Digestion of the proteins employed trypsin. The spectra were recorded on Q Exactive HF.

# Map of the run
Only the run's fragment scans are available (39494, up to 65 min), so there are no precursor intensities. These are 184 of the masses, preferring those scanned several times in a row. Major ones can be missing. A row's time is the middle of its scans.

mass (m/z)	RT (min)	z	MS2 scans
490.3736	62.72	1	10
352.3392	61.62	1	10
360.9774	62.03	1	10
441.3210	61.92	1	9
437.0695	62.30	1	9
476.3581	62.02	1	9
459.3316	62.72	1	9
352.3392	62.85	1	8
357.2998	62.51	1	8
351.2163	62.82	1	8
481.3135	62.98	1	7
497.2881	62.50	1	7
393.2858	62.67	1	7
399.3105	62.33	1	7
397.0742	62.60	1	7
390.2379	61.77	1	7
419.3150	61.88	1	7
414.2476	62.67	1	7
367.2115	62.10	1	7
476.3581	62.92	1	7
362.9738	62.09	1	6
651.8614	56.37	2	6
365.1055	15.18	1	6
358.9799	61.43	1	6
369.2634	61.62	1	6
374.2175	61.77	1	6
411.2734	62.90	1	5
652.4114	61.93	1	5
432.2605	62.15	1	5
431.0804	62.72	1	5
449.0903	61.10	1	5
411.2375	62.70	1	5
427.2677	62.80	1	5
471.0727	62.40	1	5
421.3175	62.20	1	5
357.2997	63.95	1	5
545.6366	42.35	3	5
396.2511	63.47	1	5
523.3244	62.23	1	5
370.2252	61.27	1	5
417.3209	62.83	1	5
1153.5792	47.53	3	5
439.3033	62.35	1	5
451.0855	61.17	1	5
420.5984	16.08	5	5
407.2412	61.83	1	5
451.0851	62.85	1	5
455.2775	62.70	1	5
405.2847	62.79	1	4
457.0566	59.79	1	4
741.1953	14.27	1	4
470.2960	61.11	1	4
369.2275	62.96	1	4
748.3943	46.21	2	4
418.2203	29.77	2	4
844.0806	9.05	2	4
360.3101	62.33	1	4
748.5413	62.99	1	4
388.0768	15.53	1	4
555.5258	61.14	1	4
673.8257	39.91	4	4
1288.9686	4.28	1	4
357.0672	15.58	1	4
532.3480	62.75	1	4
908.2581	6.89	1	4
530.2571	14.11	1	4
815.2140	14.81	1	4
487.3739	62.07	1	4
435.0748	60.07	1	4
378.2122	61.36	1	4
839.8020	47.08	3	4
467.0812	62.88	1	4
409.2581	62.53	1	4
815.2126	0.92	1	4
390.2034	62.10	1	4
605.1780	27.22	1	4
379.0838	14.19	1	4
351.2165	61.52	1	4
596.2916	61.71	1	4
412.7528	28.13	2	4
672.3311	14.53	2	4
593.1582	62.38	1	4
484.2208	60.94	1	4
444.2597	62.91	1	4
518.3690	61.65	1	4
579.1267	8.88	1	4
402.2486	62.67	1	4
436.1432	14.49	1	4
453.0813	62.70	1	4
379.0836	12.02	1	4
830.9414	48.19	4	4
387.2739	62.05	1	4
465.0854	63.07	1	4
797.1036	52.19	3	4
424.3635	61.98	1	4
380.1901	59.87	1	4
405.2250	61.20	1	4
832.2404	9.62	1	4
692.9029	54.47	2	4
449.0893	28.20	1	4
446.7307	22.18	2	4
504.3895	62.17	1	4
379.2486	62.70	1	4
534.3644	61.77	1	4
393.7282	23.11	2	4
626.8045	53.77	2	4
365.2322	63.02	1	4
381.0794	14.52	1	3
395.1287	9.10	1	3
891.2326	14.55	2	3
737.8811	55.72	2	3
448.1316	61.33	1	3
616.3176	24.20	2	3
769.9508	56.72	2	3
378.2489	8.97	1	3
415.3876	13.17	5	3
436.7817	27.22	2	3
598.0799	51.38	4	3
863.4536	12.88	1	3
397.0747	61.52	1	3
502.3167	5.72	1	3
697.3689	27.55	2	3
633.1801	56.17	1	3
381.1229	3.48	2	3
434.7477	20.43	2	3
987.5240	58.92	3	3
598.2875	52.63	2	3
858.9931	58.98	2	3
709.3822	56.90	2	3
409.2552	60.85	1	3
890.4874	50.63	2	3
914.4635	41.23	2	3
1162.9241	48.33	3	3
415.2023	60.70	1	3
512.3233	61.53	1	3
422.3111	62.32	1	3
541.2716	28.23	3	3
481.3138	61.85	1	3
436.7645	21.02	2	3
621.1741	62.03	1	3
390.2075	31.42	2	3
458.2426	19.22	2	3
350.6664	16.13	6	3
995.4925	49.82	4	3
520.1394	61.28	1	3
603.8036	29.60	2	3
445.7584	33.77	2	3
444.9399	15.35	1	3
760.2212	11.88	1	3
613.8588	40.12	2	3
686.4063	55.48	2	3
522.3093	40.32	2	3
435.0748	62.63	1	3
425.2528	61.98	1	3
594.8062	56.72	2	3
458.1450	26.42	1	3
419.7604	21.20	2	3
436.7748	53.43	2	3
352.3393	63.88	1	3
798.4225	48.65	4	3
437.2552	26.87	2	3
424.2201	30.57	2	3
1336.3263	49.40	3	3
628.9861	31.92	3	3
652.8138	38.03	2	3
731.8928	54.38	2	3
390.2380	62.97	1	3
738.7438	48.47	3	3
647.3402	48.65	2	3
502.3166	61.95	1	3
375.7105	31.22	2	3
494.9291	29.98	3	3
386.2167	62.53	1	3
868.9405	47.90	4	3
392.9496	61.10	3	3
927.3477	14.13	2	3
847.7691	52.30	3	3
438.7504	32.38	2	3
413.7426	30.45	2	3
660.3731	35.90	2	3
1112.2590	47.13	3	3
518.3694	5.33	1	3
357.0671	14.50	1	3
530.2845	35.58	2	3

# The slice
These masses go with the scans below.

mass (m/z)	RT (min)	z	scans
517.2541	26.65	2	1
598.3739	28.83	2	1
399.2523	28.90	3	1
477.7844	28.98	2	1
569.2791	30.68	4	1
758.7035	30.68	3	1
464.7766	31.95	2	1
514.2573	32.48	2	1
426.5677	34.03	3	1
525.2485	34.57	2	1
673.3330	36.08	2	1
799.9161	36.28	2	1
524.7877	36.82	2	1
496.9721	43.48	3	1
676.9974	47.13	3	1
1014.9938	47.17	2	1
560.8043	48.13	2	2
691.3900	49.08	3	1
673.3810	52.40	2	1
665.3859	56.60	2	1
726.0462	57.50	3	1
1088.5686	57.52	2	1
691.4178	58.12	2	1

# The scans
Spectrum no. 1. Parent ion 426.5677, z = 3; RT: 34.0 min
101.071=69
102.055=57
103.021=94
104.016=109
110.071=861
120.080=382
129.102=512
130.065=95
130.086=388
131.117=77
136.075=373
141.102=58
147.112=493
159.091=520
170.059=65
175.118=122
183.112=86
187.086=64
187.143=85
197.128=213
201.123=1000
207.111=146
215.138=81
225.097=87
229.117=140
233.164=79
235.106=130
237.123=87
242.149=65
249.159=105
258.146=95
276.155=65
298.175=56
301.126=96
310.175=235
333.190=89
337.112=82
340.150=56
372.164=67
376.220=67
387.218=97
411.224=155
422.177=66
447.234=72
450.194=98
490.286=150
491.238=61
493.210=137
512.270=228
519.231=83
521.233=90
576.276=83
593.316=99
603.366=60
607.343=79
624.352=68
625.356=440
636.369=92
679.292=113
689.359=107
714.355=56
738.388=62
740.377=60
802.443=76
Top hit: IQAYLLEHYK, probability 99%
Interpreted peaks: 147.112 [y1]; 310.175 [y2]; 447.234 [y3]; 576.276 [y4]; 689.359 [y5]; 802.443 [y6]; 242.149 [b2]; 129.102 [y1-H2O]; 130.086 [y1-NH3]; 101.071 [imm. Q]; 102.055 [imm. E]; 110.071 [imm. H]; 136.075 [imm. Y]

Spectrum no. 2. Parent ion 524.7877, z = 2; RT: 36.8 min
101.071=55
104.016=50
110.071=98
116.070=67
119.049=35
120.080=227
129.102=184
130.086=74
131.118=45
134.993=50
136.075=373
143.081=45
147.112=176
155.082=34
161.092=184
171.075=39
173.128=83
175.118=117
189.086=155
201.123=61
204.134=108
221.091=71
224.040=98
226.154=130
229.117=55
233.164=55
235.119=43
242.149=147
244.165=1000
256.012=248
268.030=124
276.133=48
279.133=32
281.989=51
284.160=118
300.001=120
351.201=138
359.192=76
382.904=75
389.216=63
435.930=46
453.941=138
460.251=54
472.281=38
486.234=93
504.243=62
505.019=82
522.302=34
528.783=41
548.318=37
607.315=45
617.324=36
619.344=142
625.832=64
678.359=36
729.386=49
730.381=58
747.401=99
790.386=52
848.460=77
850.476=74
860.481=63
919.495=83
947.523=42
Top hit: TSLQFIDPK, probability 99%
Interpreted peaks: 147.112 [y1]; 244.165 [y2]; 359.192 [y3]; 619.344 [y5]; 747.401 [y6]; 860.481 [y7]; 947.523 [y8]; 189.086 [b2]; 129.102 [y1-H2O]; 130.086 [y1-NH3]; 226.154 [y2-H2O]; 729.386 [y6-H2O]; 730.381 [y6-NH3]; 171.075 [b2-H2O]; 284.160 [b3-H2O]; 161.092 [a2]; 389.216 [internal LQF]; 504.243 [internal QFID]; 101.071 [imm. Q]; 120.080 [imm. F]
Likely also present: YGTPPHAGLAFGLDR (3+), giving 175.118 [y1]; 221.091 [b2]; 460.251 [y4]; 607.315 [y5]; 678.359 [y6]; 848.460 [y8]; 919.495 [y9]

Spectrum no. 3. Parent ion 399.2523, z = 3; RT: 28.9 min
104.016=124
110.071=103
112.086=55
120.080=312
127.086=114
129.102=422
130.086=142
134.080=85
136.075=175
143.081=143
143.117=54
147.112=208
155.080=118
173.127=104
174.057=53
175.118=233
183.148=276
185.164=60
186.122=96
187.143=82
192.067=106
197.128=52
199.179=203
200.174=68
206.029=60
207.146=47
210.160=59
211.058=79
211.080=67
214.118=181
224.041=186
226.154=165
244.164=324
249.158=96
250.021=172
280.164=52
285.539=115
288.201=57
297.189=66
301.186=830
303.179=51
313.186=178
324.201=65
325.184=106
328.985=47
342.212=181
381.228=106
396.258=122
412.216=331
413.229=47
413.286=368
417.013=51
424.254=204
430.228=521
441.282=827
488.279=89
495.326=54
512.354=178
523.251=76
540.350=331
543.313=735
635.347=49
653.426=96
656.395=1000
Top hit: KVNVVIIEGPK, probability 99%
Interpreted peaks: 147.112 [y1]; 244.164 [y2]; 301.186 [y3]; 430.228 [y4]; 543.313 [y5]; 656.395 [y6]; 342.212 [b3]; 441.282 [b4]; 540.350 [b5]; 653.426 [b6]; 129.102 [y1-H2O]; 130.086 [y1-NH3]; 226.154 [y2-H2O]; 412.216 [y4-H2O]; 210.160 [b2-H2O]; 324.201 [b3-H2O]; 325.184 [b3-NH3]; 424.254 [b4-NH3]; 200.174 [a2]; 413.286 [a4]; 512.354 [a5]; 127.086 [internal GP-CO]; 155.080 [internal GP]; 186.122 [internal VN-CO]; 214.118 [internal VN]; 313.186 [internal VNV]

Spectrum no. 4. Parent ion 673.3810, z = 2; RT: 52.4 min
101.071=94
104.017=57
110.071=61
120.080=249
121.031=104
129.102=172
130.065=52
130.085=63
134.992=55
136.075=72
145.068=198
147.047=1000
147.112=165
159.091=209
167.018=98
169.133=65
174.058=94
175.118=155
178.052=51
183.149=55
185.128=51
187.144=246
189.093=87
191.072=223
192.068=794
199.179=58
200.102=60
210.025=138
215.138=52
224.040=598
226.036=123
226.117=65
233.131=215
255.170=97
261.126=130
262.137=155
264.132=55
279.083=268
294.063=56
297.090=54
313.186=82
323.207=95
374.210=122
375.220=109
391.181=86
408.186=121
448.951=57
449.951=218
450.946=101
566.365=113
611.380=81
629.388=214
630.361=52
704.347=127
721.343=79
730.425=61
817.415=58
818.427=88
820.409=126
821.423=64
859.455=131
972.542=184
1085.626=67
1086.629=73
Top hit: M(ox)IIIETLPMLR, probability 90%
Interpreted peaks: 175.118 [y1]; 629.388 [y5]; 730.425 [y6]; 859.455 [y7]; 972.542 [y8]; 1085.626 [y9]; 261.126 [b2]; 374.210 [b3]; 233.131 [a2]; 1086.629 [y9 13C]

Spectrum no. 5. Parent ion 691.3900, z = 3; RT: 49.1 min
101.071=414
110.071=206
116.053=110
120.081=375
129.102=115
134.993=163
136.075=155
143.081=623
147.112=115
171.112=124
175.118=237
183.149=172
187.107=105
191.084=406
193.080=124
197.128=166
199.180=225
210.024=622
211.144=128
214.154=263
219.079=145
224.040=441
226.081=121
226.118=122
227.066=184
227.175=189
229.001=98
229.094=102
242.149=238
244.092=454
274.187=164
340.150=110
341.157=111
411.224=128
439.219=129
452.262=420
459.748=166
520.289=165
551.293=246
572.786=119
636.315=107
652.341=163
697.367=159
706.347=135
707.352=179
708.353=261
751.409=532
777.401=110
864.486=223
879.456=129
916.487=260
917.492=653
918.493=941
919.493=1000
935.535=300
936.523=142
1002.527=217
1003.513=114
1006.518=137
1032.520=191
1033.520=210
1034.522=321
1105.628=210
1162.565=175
Top hit: QIDVLVNNAGLALGLEPAHK, probability 90%
Interpreted peaks: 147.112 [y1]; 452.262 [y4]; 751.409 [y7]; 864.486 [y8]; 935.535 [y9]; 1105.628 [y11]; 242.149 [b2]; 129.102 [y1-H2O]; 918.493 [y9-NH3]; 459.748 [y9-NH3^2]; 340.150 [b3-NH3]; 439.219 [b4-NH3]; 879.456 [b8-NH3]; 1006.518 [b10-H2O]; 101.071 [a1]; 214.154 [a2]; 411.224 [internal LEPA]; 110.071 [imm. H]; 919.493 [y9-NH3 13C]

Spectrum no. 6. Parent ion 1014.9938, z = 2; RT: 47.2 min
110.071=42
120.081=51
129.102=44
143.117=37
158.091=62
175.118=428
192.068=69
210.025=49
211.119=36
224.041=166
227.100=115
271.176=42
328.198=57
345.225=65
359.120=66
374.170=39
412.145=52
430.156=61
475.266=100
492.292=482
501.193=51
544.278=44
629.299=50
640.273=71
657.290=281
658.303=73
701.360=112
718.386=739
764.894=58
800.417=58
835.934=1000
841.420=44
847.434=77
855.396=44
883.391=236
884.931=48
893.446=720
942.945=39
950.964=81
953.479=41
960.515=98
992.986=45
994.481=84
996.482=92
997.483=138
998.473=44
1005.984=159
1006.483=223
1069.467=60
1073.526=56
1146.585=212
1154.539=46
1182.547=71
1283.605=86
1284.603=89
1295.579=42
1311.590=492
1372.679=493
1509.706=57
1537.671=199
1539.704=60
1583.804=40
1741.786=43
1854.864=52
Top hit: AGDDAARPEWLEPEFGIR, probability 99%
Interpreted peaks: 175.118 [y1]; 345.225 [y3]; 492.292 [y4]; 718.386 [y6]; 847.434 [y7]; 960.515 [y8]; 1146.585 [y9]; 1372.679 [y11]; 764.894 [y12^2]; 800.417 [y13^2]; 835.934 [y14^2]; 893.446 [y15^2]; 950.964 [y16^2]; 359.120 [b4]; 430.156 [b5]; 501.193 [b6]; 657.290 [b7]; 883.391 [b9]; 1069.467 [b10]; 1182.547 [b11]; 1311.590 [b12]; 1537.671 [b14]; 1741.786 [b16]; 1854.864 [b17]; 158.091 [y1-NH3]; 271.176 [y2-NH3]; 328.198 [y3-NH3]; 475.266 [y4-NH3]; 701.360 [y6-NH3]; 884.931 [y15-NH3^2]; 412.145 [b5-H2O]; 640.273 [b7-NH3]; 629.299 [a7]; 855.396 [a9]; 1283.605 [a12]; 1005.984 [prec-H2O^2]; 1006.483 [prec-NH3^2]; 227.100 [internal PE]; 374.170 [internal PEF]; 544.278 [internal PEFGI]; 120.081 [imm. F]; 1284.603 [a12 13C]

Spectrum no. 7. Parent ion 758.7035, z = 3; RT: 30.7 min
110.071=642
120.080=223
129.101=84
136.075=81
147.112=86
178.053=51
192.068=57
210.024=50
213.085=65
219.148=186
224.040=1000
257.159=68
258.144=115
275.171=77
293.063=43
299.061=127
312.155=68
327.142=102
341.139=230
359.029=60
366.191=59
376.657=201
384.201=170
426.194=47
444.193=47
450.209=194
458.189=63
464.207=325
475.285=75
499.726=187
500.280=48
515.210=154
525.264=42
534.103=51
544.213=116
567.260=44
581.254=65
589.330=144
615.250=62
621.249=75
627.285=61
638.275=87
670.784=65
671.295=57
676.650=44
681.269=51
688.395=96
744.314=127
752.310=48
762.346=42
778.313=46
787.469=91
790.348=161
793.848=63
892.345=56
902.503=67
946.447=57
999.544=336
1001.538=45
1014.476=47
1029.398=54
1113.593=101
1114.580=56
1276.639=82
Top hit: FVHGGEYHAYNPDVVNSLQK, probability 99%
Interpreted peaks: 147.112 [y1]; 275.171 [y2]; 475.285 [y4]; 589.330 [y5]; 688.395 [y6]; 787.469 [y7]; 902.503 [y8]; 999.544 [y9]; 500.280 [y9^2]; 1113.593 [y10]; 1276.639 [y11]; 1014.476 [y18^2]; 676.650 [y18^3]; 384.201 [b3]; 627.285 [b6]; 790.348 [b7]; 464.207 [b8^2]; 499.726 [b9^2]; 581.254 [b10^2]; 638.275 [b11^2]; 744.314 [b13^2]; 793.848 [b14^2]; 129.101 [y1-H2O]; 257.159 [y2-H2O]; 258.144 [y2-NH3]; 366.191 [b3-H2O]; 219.148 [a2]; 213.085 [internal PD]; 312.155 [internal PDV]; 426.194 [internal NPDV]; 525.264 [internal PDVVN]; 110.071 [imm. H]; 120.080 [imm. F]; 136.075 [imm. Y]

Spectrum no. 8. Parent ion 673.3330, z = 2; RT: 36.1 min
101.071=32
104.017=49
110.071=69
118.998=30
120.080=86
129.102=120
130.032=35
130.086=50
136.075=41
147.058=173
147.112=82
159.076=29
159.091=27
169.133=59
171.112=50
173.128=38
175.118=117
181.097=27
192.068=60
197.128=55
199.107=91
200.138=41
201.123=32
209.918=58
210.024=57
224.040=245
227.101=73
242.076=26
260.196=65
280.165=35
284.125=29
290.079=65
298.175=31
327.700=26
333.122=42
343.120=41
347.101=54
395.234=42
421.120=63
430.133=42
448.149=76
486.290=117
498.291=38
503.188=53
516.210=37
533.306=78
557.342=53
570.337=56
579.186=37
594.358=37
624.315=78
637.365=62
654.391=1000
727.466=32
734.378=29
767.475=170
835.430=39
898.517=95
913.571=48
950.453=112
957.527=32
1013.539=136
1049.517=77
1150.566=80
Top hit: TGC[+71.0371]DMLPPTIAR, probability 90%
Interpreted peaks: 175.118 [y1]; 557.342 [y5]; 654.391 [y6]; 327.700 [y6^2]; 767.475 [y7]; 898.517 [y8]; 1013.539 [y9]; 159.076 [b2]; 333.122 [b3]; 448.149 [b4]; 579.186 [b5]; 637.365 [y6-NH3]; 430.133 [b4-H2O]; 347.101 [internal GC[+71.0371]D]; 421.120 [internal C[+71.0371]DM]

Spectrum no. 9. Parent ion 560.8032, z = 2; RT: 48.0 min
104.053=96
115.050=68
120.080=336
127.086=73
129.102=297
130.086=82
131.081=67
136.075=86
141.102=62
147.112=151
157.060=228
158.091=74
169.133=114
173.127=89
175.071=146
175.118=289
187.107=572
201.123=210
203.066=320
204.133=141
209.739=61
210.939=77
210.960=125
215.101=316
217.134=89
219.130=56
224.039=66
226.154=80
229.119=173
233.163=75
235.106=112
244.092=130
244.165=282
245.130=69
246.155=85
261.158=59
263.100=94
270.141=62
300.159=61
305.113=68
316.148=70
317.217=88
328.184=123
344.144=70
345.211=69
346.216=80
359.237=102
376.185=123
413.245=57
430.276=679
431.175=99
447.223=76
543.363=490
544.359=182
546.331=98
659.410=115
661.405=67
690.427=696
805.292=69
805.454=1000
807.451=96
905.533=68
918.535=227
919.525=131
Top hit: SDIDFIALAR, probability 99%
Interpreted peaks: 175.118 [y1]; 246.155 [y2]; 359.237 [y3]; 430.276 [y4]; 543.363 [y5]; 690.427 [y6]; 805.454 [y7]; 918.535 [y8]; 203.066 [b2]; 316.148 [b3]; 431.175 [b4]; 158.091 [y1-NH3]; 413.245 [y4-NH3]; 175.071 [a2]; 201.123 [internal DI-CO]; 229.119 [internal DI]; 233.163 [internal FI-CO]; 235.106 [internal DF-CO]; 261.158 [internal FI]; 263.100 [internal DF]; 344.144 [internal DID]; 376.185 [internal IDF]; 447.223 [internal DFIA]; 120.080 [imm. F]

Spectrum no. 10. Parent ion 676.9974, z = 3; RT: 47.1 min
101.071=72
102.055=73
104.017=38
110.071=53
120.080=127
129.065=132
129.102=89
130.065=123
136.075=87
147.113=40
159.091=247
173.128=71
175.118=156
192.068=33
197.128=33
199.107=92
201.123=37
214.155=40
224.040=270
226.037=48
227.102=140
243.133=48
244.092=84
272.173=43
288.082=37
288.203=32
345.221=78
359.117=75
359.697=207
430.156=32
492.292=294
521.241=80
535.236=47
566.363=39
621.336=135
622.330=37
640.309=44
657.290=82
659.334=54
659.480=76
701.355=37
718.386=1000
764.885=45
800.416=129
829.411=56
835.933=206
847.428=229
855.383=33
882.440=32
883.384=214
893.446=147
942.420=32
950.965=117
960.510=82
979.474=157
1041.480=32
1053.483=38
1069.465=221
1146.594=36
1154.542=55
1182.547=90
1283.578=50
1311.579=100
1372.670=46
Same neutral mass as scan 6, in a different charge state and at about the same time. Shared peaks include scan 6's y8, y9, y11, y12^2, y13^2, y14^2, y15^2 and y16^2.
Top hit: AGDDAARPEWLEPEFGIR, probability 99%
Interpreted peaks: 175.118 [y1]; 288.203 [y2]; 345.221 [y3]; 492.292 [y4]; 621.336 [y5]; 718.386 [y6]; 359.697 [y6^2]; 847.428 [y7]; 960.510 [y8]; 1146.594 [y9]; 1372.670 [y11]; 764.885 [y12^2]; 800.416 [y13^2]; 835.933 [y14^2]; 893.446 [y15^2]; 950.965 [y16^2]; 979.474 [y17^2]; 129.065 [b2]; 244.092 [b3]; 359.117 [b4]; 430.156 [b5]; 657.290 [b7]; 883.384 [b9]; 1069.465 [b10]; 535.236 [b10^2]; 1182.547 [b11]; 1311.579 [b12]; 701.355 [y6-NH3]; 829.411 [y7-H2O]; 101.071 [a2]; 199.107 [internal PE-CO]; 227.102 [internal PE]; 243.133 [internal LE]; 288.082 [internal GDD]; 102.055 [imm. E]; 120.080 [imm. F]; 159.091 [imm. W]

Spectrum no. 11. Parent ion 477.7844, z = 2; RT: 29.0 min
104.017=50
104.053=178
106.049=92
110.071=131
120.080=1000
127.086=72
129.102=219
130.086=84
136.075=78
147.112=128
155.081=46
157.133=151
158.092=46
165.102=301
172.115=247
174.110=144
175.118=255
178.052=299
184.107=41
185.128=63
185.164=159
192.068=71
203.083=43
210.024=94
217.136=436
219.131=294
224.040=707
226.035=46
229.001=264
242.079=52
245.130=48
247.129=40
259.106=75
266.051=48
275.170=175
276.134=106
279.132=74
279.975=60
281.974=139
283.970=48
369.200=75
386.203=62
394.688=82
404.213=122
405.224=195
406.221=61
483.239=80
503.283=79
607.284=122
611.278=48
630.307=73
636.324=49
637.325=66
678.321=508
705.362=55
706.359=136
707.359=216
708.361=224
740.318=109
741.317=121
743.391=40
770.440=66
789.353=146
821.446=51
Top hit: ALGPLVEQK, probability 90%
Interpreted peaks: 147.112 [y1]; 275.170 [y2]; 404.213 [y3]; 503.283 [y4]; 770.440 [y7]; 185.128 [b2]; 129.102 [y1-H2O]; 130.086 [y1-NH3]; 386.203 [y3-H2O]; 157.133 [a2]

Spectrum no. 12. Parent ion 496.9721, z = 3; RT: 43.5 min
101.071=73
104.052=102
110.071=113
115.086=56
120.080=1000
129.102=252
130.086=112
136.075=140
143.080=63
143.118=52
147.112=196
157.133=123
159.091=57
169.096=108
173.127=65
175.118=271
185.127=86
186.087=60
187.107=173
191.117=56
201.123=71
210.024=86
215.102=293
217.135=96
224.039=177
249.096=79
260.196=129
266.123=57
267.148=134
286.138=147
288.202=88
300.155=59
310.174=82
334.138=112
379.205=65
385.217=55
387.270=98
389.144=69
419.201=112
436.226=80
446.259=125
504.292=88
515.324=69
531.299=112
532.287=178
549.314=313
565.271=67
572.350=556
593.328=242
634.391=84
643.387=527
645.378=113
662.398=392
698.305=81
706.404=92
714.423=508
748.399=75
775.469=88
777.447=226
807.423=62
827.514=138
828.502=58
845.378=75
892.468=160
Top hit: QHLGIILAAGQVLR, probability 99%
Interpreted peaks: 175.118 [y1]; 288.202 [y2]; 387.270 [y3]; 515.324 [y4]; 572.350 [y5]; 643.387 [y6]; 714.423 [y7]; 827.514 [y8]; 266.123 [b2]; 379.205 [b3]; 436.226 [b4]; 549.314 [b5]; 662.398 [b6]; 775.469 [b7]; 249.096 [b2-NH3]; 419.201 [b4-NH3]; 531.299 [b5-H2O]; 532.287 [b5-NH3]; 645.378 [b6-NH3]; 828.502 [b8-H2O]; 101.071 [a1]; 115.086 [internal AA-CO]; 143.080 [internal AA]; 157.133 [internal LA-CO]; 185.127 [internal LA]; 186.087 [internal GQ]; 110.071 [imm. H]

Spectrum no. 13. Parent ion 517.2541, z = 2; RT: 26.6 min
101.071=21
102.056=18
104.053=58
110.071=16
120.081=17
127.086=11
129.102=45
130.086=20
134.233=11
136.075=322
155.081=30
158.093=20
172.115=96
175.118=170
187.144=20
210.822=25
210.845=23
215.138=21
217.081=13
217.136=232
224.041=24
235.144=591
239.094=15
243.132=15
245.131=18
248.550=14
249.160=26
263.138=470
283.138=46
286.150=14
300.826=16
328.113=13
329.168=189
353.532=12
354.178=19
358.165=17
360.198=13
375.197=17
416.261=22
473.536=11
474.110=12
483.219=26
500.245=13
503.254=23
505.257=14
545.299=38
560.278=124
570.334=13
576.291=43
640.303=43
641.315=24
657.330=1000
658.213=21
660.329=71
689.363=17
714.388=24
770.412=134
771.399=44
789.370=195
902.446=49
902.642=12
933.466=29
Top hit: MIEDEIQR, probability 95%
Interpreted peaks: 175.118 [y1]; 416.261 [y3]; 545.299 [y4]; 660.329 [y5]; 789.370 [y6]; 902.446 [y7]; 245.131 [b2]; 158.093 [y1-NH3]; 286.150 [y2-NH3]; 217.136 [a2]; 101.071 [imm. Q]; 102.056 [imm. E]; 104.053 [imm. M]
Likely also present: VYIPGQAER (2+), giving 263.138 [b2]; 375.197 [y3]; 503.254 [y4]; 560.278 [y5]; 657.330 [y6]; 770.412 [y7]

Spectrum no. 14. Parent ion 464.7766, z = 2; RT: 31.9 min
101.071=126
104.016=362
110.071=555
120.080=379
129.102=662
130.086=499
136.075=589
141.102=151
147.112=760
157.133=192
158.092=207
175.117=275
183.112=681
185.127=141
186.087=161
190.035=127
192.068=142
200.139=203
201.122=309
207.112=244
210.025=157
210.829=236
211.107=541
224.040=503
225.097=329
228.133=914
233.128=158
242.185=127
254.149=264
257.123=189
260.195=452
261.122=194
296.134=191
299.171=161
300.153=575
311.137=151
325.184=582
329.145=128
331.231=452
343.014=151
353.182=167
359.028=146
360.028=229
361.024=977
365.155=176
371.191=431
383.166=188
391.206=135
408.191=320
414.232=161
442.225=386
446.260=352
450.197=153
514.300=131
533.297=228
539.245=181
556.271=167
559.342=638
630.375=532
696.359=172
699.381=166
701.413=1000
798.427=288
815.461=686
Top hit: LNAALDAIK, probability 99%
Interpreted peaks: 147.112 [y1]; 260.195 [y2]; 331.231 [y3]; 446.260 [y4]; 559.342 [y5]; 630.375 [y6]; 701.413 [y7]; 815.461 [y8]; 228.133 [b2]; 299.171 [b3]; 129.102 [y1-H2O]; 130.086 [y1-NH3]; 242.185 [y2-H2O]; 798.427 [y8-NH3]; 211.107 [b2-NH3]; 353.182 [b4-NH3]; 200.139 [a2]; 257.123 [internal NAA]; 300.153 [internal ALD]; 371.191 [internal AALD]

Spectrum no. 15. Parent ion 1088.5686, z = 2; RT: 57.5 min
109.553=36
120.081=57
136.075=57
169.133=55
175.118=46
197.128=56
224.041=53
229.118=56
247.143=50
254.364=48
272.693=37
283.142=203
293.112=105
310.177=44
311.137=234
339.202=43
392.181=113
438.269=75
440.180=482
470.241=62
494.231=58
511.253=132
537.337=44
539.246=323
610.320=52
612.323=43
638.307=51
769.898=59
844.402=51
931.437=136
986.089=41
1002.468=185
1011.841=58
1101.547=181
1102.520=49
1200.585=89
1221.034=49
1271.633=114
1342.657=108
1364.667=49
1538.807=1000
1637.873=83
Top hit: FYEVVPVAAVVASTMAATGHR, probability 99%
Interpreted peaks: 175.118 [y1]; 470.241 [y4]; 612.323 [y6]; 844.402 [y8]; 931.437 [y9]; 1002.468 [y10]; 1101.547 [y11]; 1200.585 [y12]; 1271.633 [y13]; 1342.657 [y14]; 1538.807 [y16]; 769.898 [y16^2]; 1637.873 [y17]; 311.137 [b2]; 440.180 [b3]; 539.246 [b4]; 638.307 [b5]; 283.142 [a2]; 511.253 [a4]; 610.320 [a5]; 169.133 [internal VP-CO]; 197.128 [internal VP]; 229.118 [internal EV]; 293.112 [internal YE]; 339.202 [internal PVAA]; 392.181 [internal YEV]; 438.269 [internal PVAAV]; 537.337 [internal PVAAVV]; 120.081 [imm. F]; 136.075 [imm. Y]

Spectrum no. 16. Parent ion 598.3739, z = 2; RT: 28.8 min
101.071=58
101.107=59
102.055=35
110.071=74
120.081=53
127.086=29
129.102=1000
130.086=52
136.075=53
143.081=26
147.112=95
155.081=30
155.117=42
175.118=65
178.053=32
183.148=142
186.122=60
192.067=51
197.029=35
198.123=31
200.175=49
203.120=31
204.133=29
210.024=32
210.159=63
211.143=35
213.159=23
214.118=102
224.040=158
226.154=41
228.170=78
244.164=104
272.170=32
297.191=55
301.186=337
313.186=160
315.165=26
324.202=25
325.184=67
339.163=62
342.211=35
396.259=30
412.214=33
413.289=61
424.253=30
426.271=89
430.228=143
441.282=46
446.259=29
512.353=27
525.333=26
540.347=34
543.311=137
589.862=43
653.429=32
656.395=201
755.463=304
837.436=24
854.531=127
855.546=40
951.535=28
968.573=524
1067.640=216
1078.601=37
The same neutral mass as scan 3, in a different charge state and at about the same time. Recurring here: that scan's b5, b6, y1, y2, y3, y4, y5 and y6.
Top hit: KVNVVIIEGPK, probability 99%
Interpreted peaks: 147.112 [y1]; 244.164 [y2]; 301.186 [y3]; 430.228 [y4]; 543.311 [y5]; 656.395 [y6]; 755.463 [y7]; 854.531 [y8]; 968.573 [y9]; 1067.640 [y10]; 228.170 [b2]; 342.211 [b3]; 441.282 [b4]; 540.347 [b5]; 653.429 [b6]; 129.102 [y1-H2O]; 130.086 [y1-NH3]; 226.154 [y2-H2O]; 412.214 [y4-H2O]; 210.159 [b2-H2O]; 211.143 [b2-NH3]; 324.202 [b3-H2O]; 325.184 [b3-NH3]; 424.253 [b4-NH3]; 101.107 [a1]; 200.175 [a2]; 512.353 [a5]; 589.862 [prec-NH3^2]; 127.086 [internal GP-CO]; 155.081 [internal GP]; 186.122 [internal VN-CO]; 213.159 [internal VI]; 214.118 [internal VN]; 313.186 [internal VNV]; 426.271 [internal NVVI]; 102.055 [imm. E]

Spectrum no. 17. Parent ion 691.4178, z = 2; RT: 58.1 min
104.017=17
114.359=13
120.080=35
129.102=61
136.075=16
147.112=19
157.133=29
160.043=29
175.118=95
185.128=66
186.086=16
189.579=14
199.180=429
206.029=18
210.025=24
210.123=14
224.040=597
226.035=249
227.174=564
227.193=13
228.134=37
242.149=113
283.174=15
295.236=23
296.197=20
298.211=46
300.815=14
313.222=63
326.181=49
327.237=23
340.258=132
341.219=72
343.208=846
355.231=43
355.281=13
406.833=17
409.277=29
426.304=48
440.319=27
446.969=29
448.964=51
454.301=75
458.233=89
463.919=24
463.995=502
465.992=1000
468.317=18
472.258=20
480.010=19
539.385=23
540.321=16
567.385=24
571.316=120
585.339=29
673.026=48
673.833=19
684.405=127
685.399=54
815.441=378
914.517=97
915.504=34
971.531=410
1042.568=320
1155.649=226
Top hit: LLLAGVMLLDPAR, probability 99%
Interpreted peaks: 175.118 [y1]; 343.208 [y3]; 458.233 [y4]; 571.316 [y5]; 684.405 [y6]; 815.441 [y7]; 914.517 [y8]; 971.531 [y9]; 1042.568 [y10]; 1155.649 [y11]; 227.174 [b2]; 340.258 [b3]; 468.317 [b5]; 567.385 [b6]; 326.181 [y3-NH3]; 199.180 [a2]; 440.319 [a5]; 157.133 [internal LA-CO]; 185.128 [internal LA]; 228.134 [internal AGV]; 242.149 [internal LAG]; 298.211 [internal LLA]; 341.219 [internal LAGV]; 355.231 [internal LLAG]

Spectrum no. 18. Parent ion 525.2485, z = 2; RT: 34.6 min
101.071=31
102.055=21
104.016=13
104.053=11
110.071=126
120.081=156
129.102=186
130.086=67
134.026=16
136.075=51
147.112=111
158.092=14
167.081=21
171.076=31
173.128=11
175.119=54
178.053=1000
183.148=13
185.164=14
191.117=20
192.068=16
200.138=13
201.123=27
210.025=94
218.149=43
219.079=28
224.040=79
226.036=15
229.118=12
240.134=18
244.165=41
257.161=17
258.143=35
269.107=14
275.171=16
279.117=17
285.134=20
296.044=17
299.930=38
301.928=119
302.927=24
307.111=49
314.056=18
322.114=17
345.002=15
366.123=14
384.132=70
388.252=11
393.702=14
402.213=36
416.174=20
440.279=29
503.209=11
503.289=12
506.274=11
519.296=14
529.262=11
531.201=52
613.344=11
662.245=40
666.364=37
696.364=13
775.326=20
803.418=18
Top hit: DMHFMLQK, probability 99%
Interpreted peaks: 147.112 [y1]; 275.171 [y2]; 388.252 [y3]; 519.296 [y4]; 666.364 [y5]; 803.418 [y6]; 402.213 [y6^2]; 384.132 [b3]; 531.201 [b4]; 662.245 [b5]; 775.326 [b6]; 129.102 [y1-H2O]; 130.086 [y1-NH3]; 257.161 [y2-H2O]; 258.143 [y2-NH3]; 393.702 [y6-NH3^2]; 366.123 [b3-H2O]; 219.079 [a2]; 503.209 [a4]; 416.174 [internal MHF]; 529.262 [internal HFML]; 101.071 [imm. Q]; 104.053 [imm. M]; 110.071 [imm. H]; 120.081 [imm. F]

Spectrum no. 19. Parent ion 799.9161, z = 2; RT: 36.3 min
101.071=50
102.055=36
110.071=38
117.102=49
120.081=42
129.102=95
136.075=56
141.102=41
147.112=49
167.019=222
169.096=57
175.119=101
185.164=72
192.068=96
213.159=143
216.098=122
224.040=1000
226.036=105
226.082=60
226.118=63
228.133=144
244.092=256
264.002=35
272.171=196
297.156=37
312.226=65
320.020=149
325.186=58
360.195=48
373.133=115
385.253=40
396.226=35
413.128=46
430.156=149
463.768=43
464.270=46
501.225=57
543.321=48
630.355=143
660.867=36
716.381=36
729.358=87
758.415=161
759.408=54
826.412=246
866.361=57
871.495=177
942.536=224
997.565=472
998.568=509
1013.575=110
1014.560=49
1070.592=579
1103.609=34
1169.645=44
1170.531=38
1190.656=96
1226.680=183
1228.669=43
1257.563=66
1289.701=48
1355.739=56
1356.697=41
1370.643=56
Top hit: NEEGVGAALQSSALPR, probability 90%
Interpreted peaks: 175.119 [y1]; 272.171 [y2]; 385.253 [y3]; 543.321 [y5]; 630.355 [y6]; 758.415 [y7]; 871.495 [y8]; 942.536 [y9]; 1013.575 [y10]; 1070.592 [y11]; 1226.680 [y13]; 1355.739 [y14]; 244.092 [b2]; 373.133 [b3]; 430.156 [b4]; 226.082 [b2-H2O]; 413.128 [b4-NH3]; 216.098 [a2]; 228.133 [internal VGA]; 101.071 [imm. Q]; 102.055 [imm. E]

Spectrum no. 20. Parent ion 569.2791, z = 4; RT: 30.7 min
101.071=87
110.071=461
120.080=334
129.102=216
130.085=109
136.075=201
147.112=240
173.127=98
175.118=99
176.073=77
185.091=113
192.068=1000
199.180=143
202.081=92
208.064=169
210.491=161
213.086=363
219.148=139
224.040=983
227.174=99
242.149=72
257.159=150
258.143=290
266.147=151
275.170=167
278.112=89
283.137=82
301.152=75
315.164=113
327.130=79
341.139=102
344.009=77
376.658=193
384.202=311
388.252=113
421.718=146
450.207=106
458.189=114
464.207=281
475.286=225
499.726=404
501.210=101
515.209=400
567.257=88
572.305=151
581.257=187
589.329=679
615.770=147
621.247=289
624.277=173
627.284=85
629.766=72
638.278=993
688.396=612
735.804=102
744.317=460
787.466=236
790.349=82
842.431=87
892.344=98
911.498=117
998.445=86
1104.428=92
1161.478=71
Same neutral mass as scan 7, in a different charge state and at about the same time. The peaks in common include scan 7's b11^2, b13^2, y1, y2, y4, y5, y6 and y7.
Top hit: FVHGGEYHAYNPDVVNSLQK, probability 99%
Interpreted peaks: 147.112 [y1]; 275.170 [y2]; 388.252 [y3]; 475.286 [y4]; 589.329 [y5]; 688.396 [y6]; 787.466 [y7]; 384.202 [b3]; 627.284 [b6]; 790.349 [b7]; 464.207 [b8^2]; 998.445 [b9]; 499.726 [b9^2]; 581.257 [b10^2]; 638.278 [b11^2]; 744.317 [b13^2]; 129.102 [y1-H2O]; 130.085 [y1-NH3]; 257.159 [y2-H2O]; 258.143 [y2-NH3]; 572.305 [y5-NH3]; 629.766 [b11-NH3^2]; 735.804 [b13-NH3^2]; 219.148 [a2]; 185.091 [internal PD-CO]; 202.081 [internal NS]; 213.086 [internal PD]; 242.149 [internal LQ]; 278.112 [internal YN]; 283.137 [internal VNS-H2O]; 301.152 [internal VNS]; 315.164 [internal NSL]; 327.130 [internal NPD]; 501.210 [internal EYHA]; 101.071 [imm. Q]; 110.071 [imm. H]; 120.080 [imm. F]; 136.075 [imm. Y]

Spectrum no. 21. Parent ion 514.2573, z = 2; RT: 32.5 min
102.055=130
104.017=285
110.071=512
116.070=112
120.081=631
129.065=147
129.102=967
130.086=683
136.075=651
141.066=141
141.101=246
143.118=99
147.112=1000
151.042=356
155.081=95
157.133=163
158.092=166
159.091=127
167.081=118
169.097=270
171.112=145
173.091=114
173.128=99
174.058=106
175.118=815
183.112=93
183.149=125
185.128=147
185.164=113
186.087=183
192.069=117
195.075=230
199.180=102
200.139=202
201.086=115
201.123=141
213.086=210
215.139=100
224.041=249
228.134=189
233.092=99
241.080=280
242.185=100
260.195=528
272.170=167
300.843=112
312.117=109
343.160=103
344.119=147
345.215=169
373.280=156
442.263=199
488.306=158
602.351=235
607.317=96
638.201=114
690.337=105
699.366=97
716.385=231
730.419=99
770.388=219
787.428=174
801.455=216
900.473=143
Top hit: (pyro)-QEANNDILK, probability 99%
Interpreted peaks: 147.112 [y1]; 260.195 [y2]; 373.280 [y3]; 488.306 [y4]; 602.351 [y5]; 716.385 [y6]; 787.428 [y7]; 241.080 [b2]; 312.117 [b3]; 129.102 [y1-H2O]; 130.086 [y1-NH3]; 242.185 [y2-H2O]; 699.366 [y6-NH3]; 638.201 [b6-NH3]; 213.086 [a2]; 343.160 [internal NDI]; 344.119 [internal NND]; 102.055 [imm. E]

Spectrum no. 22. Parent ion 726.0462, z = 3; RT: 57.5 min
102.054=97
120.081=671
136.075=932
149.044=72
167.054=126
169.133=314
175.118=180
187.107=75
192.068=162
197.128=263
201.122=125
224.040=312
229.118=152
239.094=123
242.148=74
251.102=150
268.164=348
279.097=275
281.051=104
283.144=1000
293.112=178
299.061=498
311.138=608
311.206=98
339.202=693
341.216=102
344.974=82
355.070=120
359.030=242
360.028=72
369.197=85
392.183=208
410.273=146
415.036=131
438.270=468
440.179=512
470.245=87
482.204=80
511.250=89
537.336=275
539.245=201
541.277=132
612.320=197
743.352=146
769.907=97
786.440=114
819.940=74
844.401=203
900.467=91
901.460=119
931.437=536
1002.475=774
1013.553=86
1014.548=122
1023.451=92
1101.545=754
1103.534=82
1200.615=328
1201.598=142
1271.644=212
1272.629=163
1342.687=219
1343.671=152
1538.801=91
The same neutral mass as scan 15, in a different charge state and at about the same time. The peaks in common include that scan's y6, y8, y9, y10, y11, y13, y16 and y16^2.
Top hit: FYEVVPVAAVVASTMAATGHR, probability 99%
Interpreted peaks: 175.118 [y1]; 369.197 [y3]; 470.245 [y4]; 541.277 [y5]; 612.320 [y6]; 743.352 [y7]; 844.401 [y8]; 931.437 [y9]; 1002.475 [y10]; 1101.545 [y11]; 1200.615 [y12]; 1271.644 [y13]; 1342.687 [y14]; 1538.801 [y16]; 769.907 [y16^2]; 311.138 [b2]; 440.179 [b3]; 539.245 [b4]; 283.144 [a2]; 511.250 [a4]; 169.133 [internal VP-CO]; 197.128 [internal VP]; 201.122 [internal EV-CO]; 229.118 [internal EV]; 242.148 [internal VAA]; 268.164 [internal PVA]; 293.112 [internal YE]; 339.202 [internal PVAA]; 341.216 [internal VAAV]; 392.183 [internal YEV]; 438.270 [internal PVAAV]; 537.336 [internal PVAAVV]; 102.054 [imm. E]; 120.081 [imm. F]; 136.075 [imm. Y]

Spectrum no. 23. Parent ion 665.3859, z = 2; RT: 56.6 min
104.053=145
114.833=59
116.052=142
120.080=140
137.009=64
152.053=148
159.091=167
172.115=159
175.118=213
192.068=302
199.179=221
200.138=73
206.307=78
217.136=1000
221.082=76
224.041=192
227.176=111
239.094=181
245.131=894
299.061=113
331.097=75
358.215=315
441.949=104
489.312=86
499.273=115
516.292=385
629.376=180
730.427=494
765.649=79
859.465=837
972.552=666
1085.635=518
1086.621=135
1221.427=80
Compared with scan 4, this peptide measures about 15.99 Da lighter. Recurring here: scan 4's y1, y5, y6, y7, y8 and y9. Moved by the same mass: scan 4's b2 to 245.131, b3 to 358.215.
Top hit: MIIIETLPMLR, probability 99%
Interpreted peaks: 175.118 [y1]; 516.292 [y4]; 629.376 [y5]; 730.427 [y6]; 859.465 [y7]; 972.552 [y8]; 1085.635 [y9]; 245.131 [b2]; 358.215 [b3]; 217.136 [a2]; 199.179 [internal II-CO]; 227.176 [internal II]; 104.053 [imm. M]

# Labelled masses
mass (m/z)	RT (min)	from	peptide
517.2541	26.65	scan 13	MIEDEIQR
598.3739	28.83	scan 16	KVNVVIIEGPK
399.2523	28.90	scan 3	KVNVVIIEGPK
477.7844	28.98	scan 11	ALGPLVEQK
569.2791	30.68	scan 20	FVHGGEYHAYNPDVVNSLQK
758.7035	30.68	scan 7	FVHGGEYHAYNPDVVNSLQK
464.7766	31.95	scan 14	LNAALDAIK
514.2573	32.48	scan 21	(pyro)-QEANNDILK
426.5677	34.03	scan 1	IQAYLLEHYK
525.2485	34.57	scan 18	DMHFMLQK
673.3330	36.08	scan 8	TGC[+71.0371]DMLPPTIAR
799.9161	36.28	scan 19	NEEGVGAALQSSALPR
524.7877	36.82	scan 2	TSLQFIDPK
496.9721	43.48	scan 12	QHLGIILAAGQVLR
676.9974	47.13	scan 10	AGDDAARPEWLEPEFGIR
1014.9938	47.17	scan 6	AGDDAARPEWLEPEFGIR
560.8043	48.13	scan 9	SDIDFIALAR
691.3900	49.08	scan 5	QIDVLVNNAGLALGLEPAHK
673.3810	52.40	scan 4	M(ox)IIIETLPMLR
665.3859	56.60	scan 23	MIIIETLPMLR
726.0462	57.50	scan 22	FYEVVPVAAVVASTMAATGHR
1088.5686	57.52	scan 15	FYEVVPVAAVVASTMAATGHR
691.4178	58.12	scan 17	LLLAGVMLLDPAR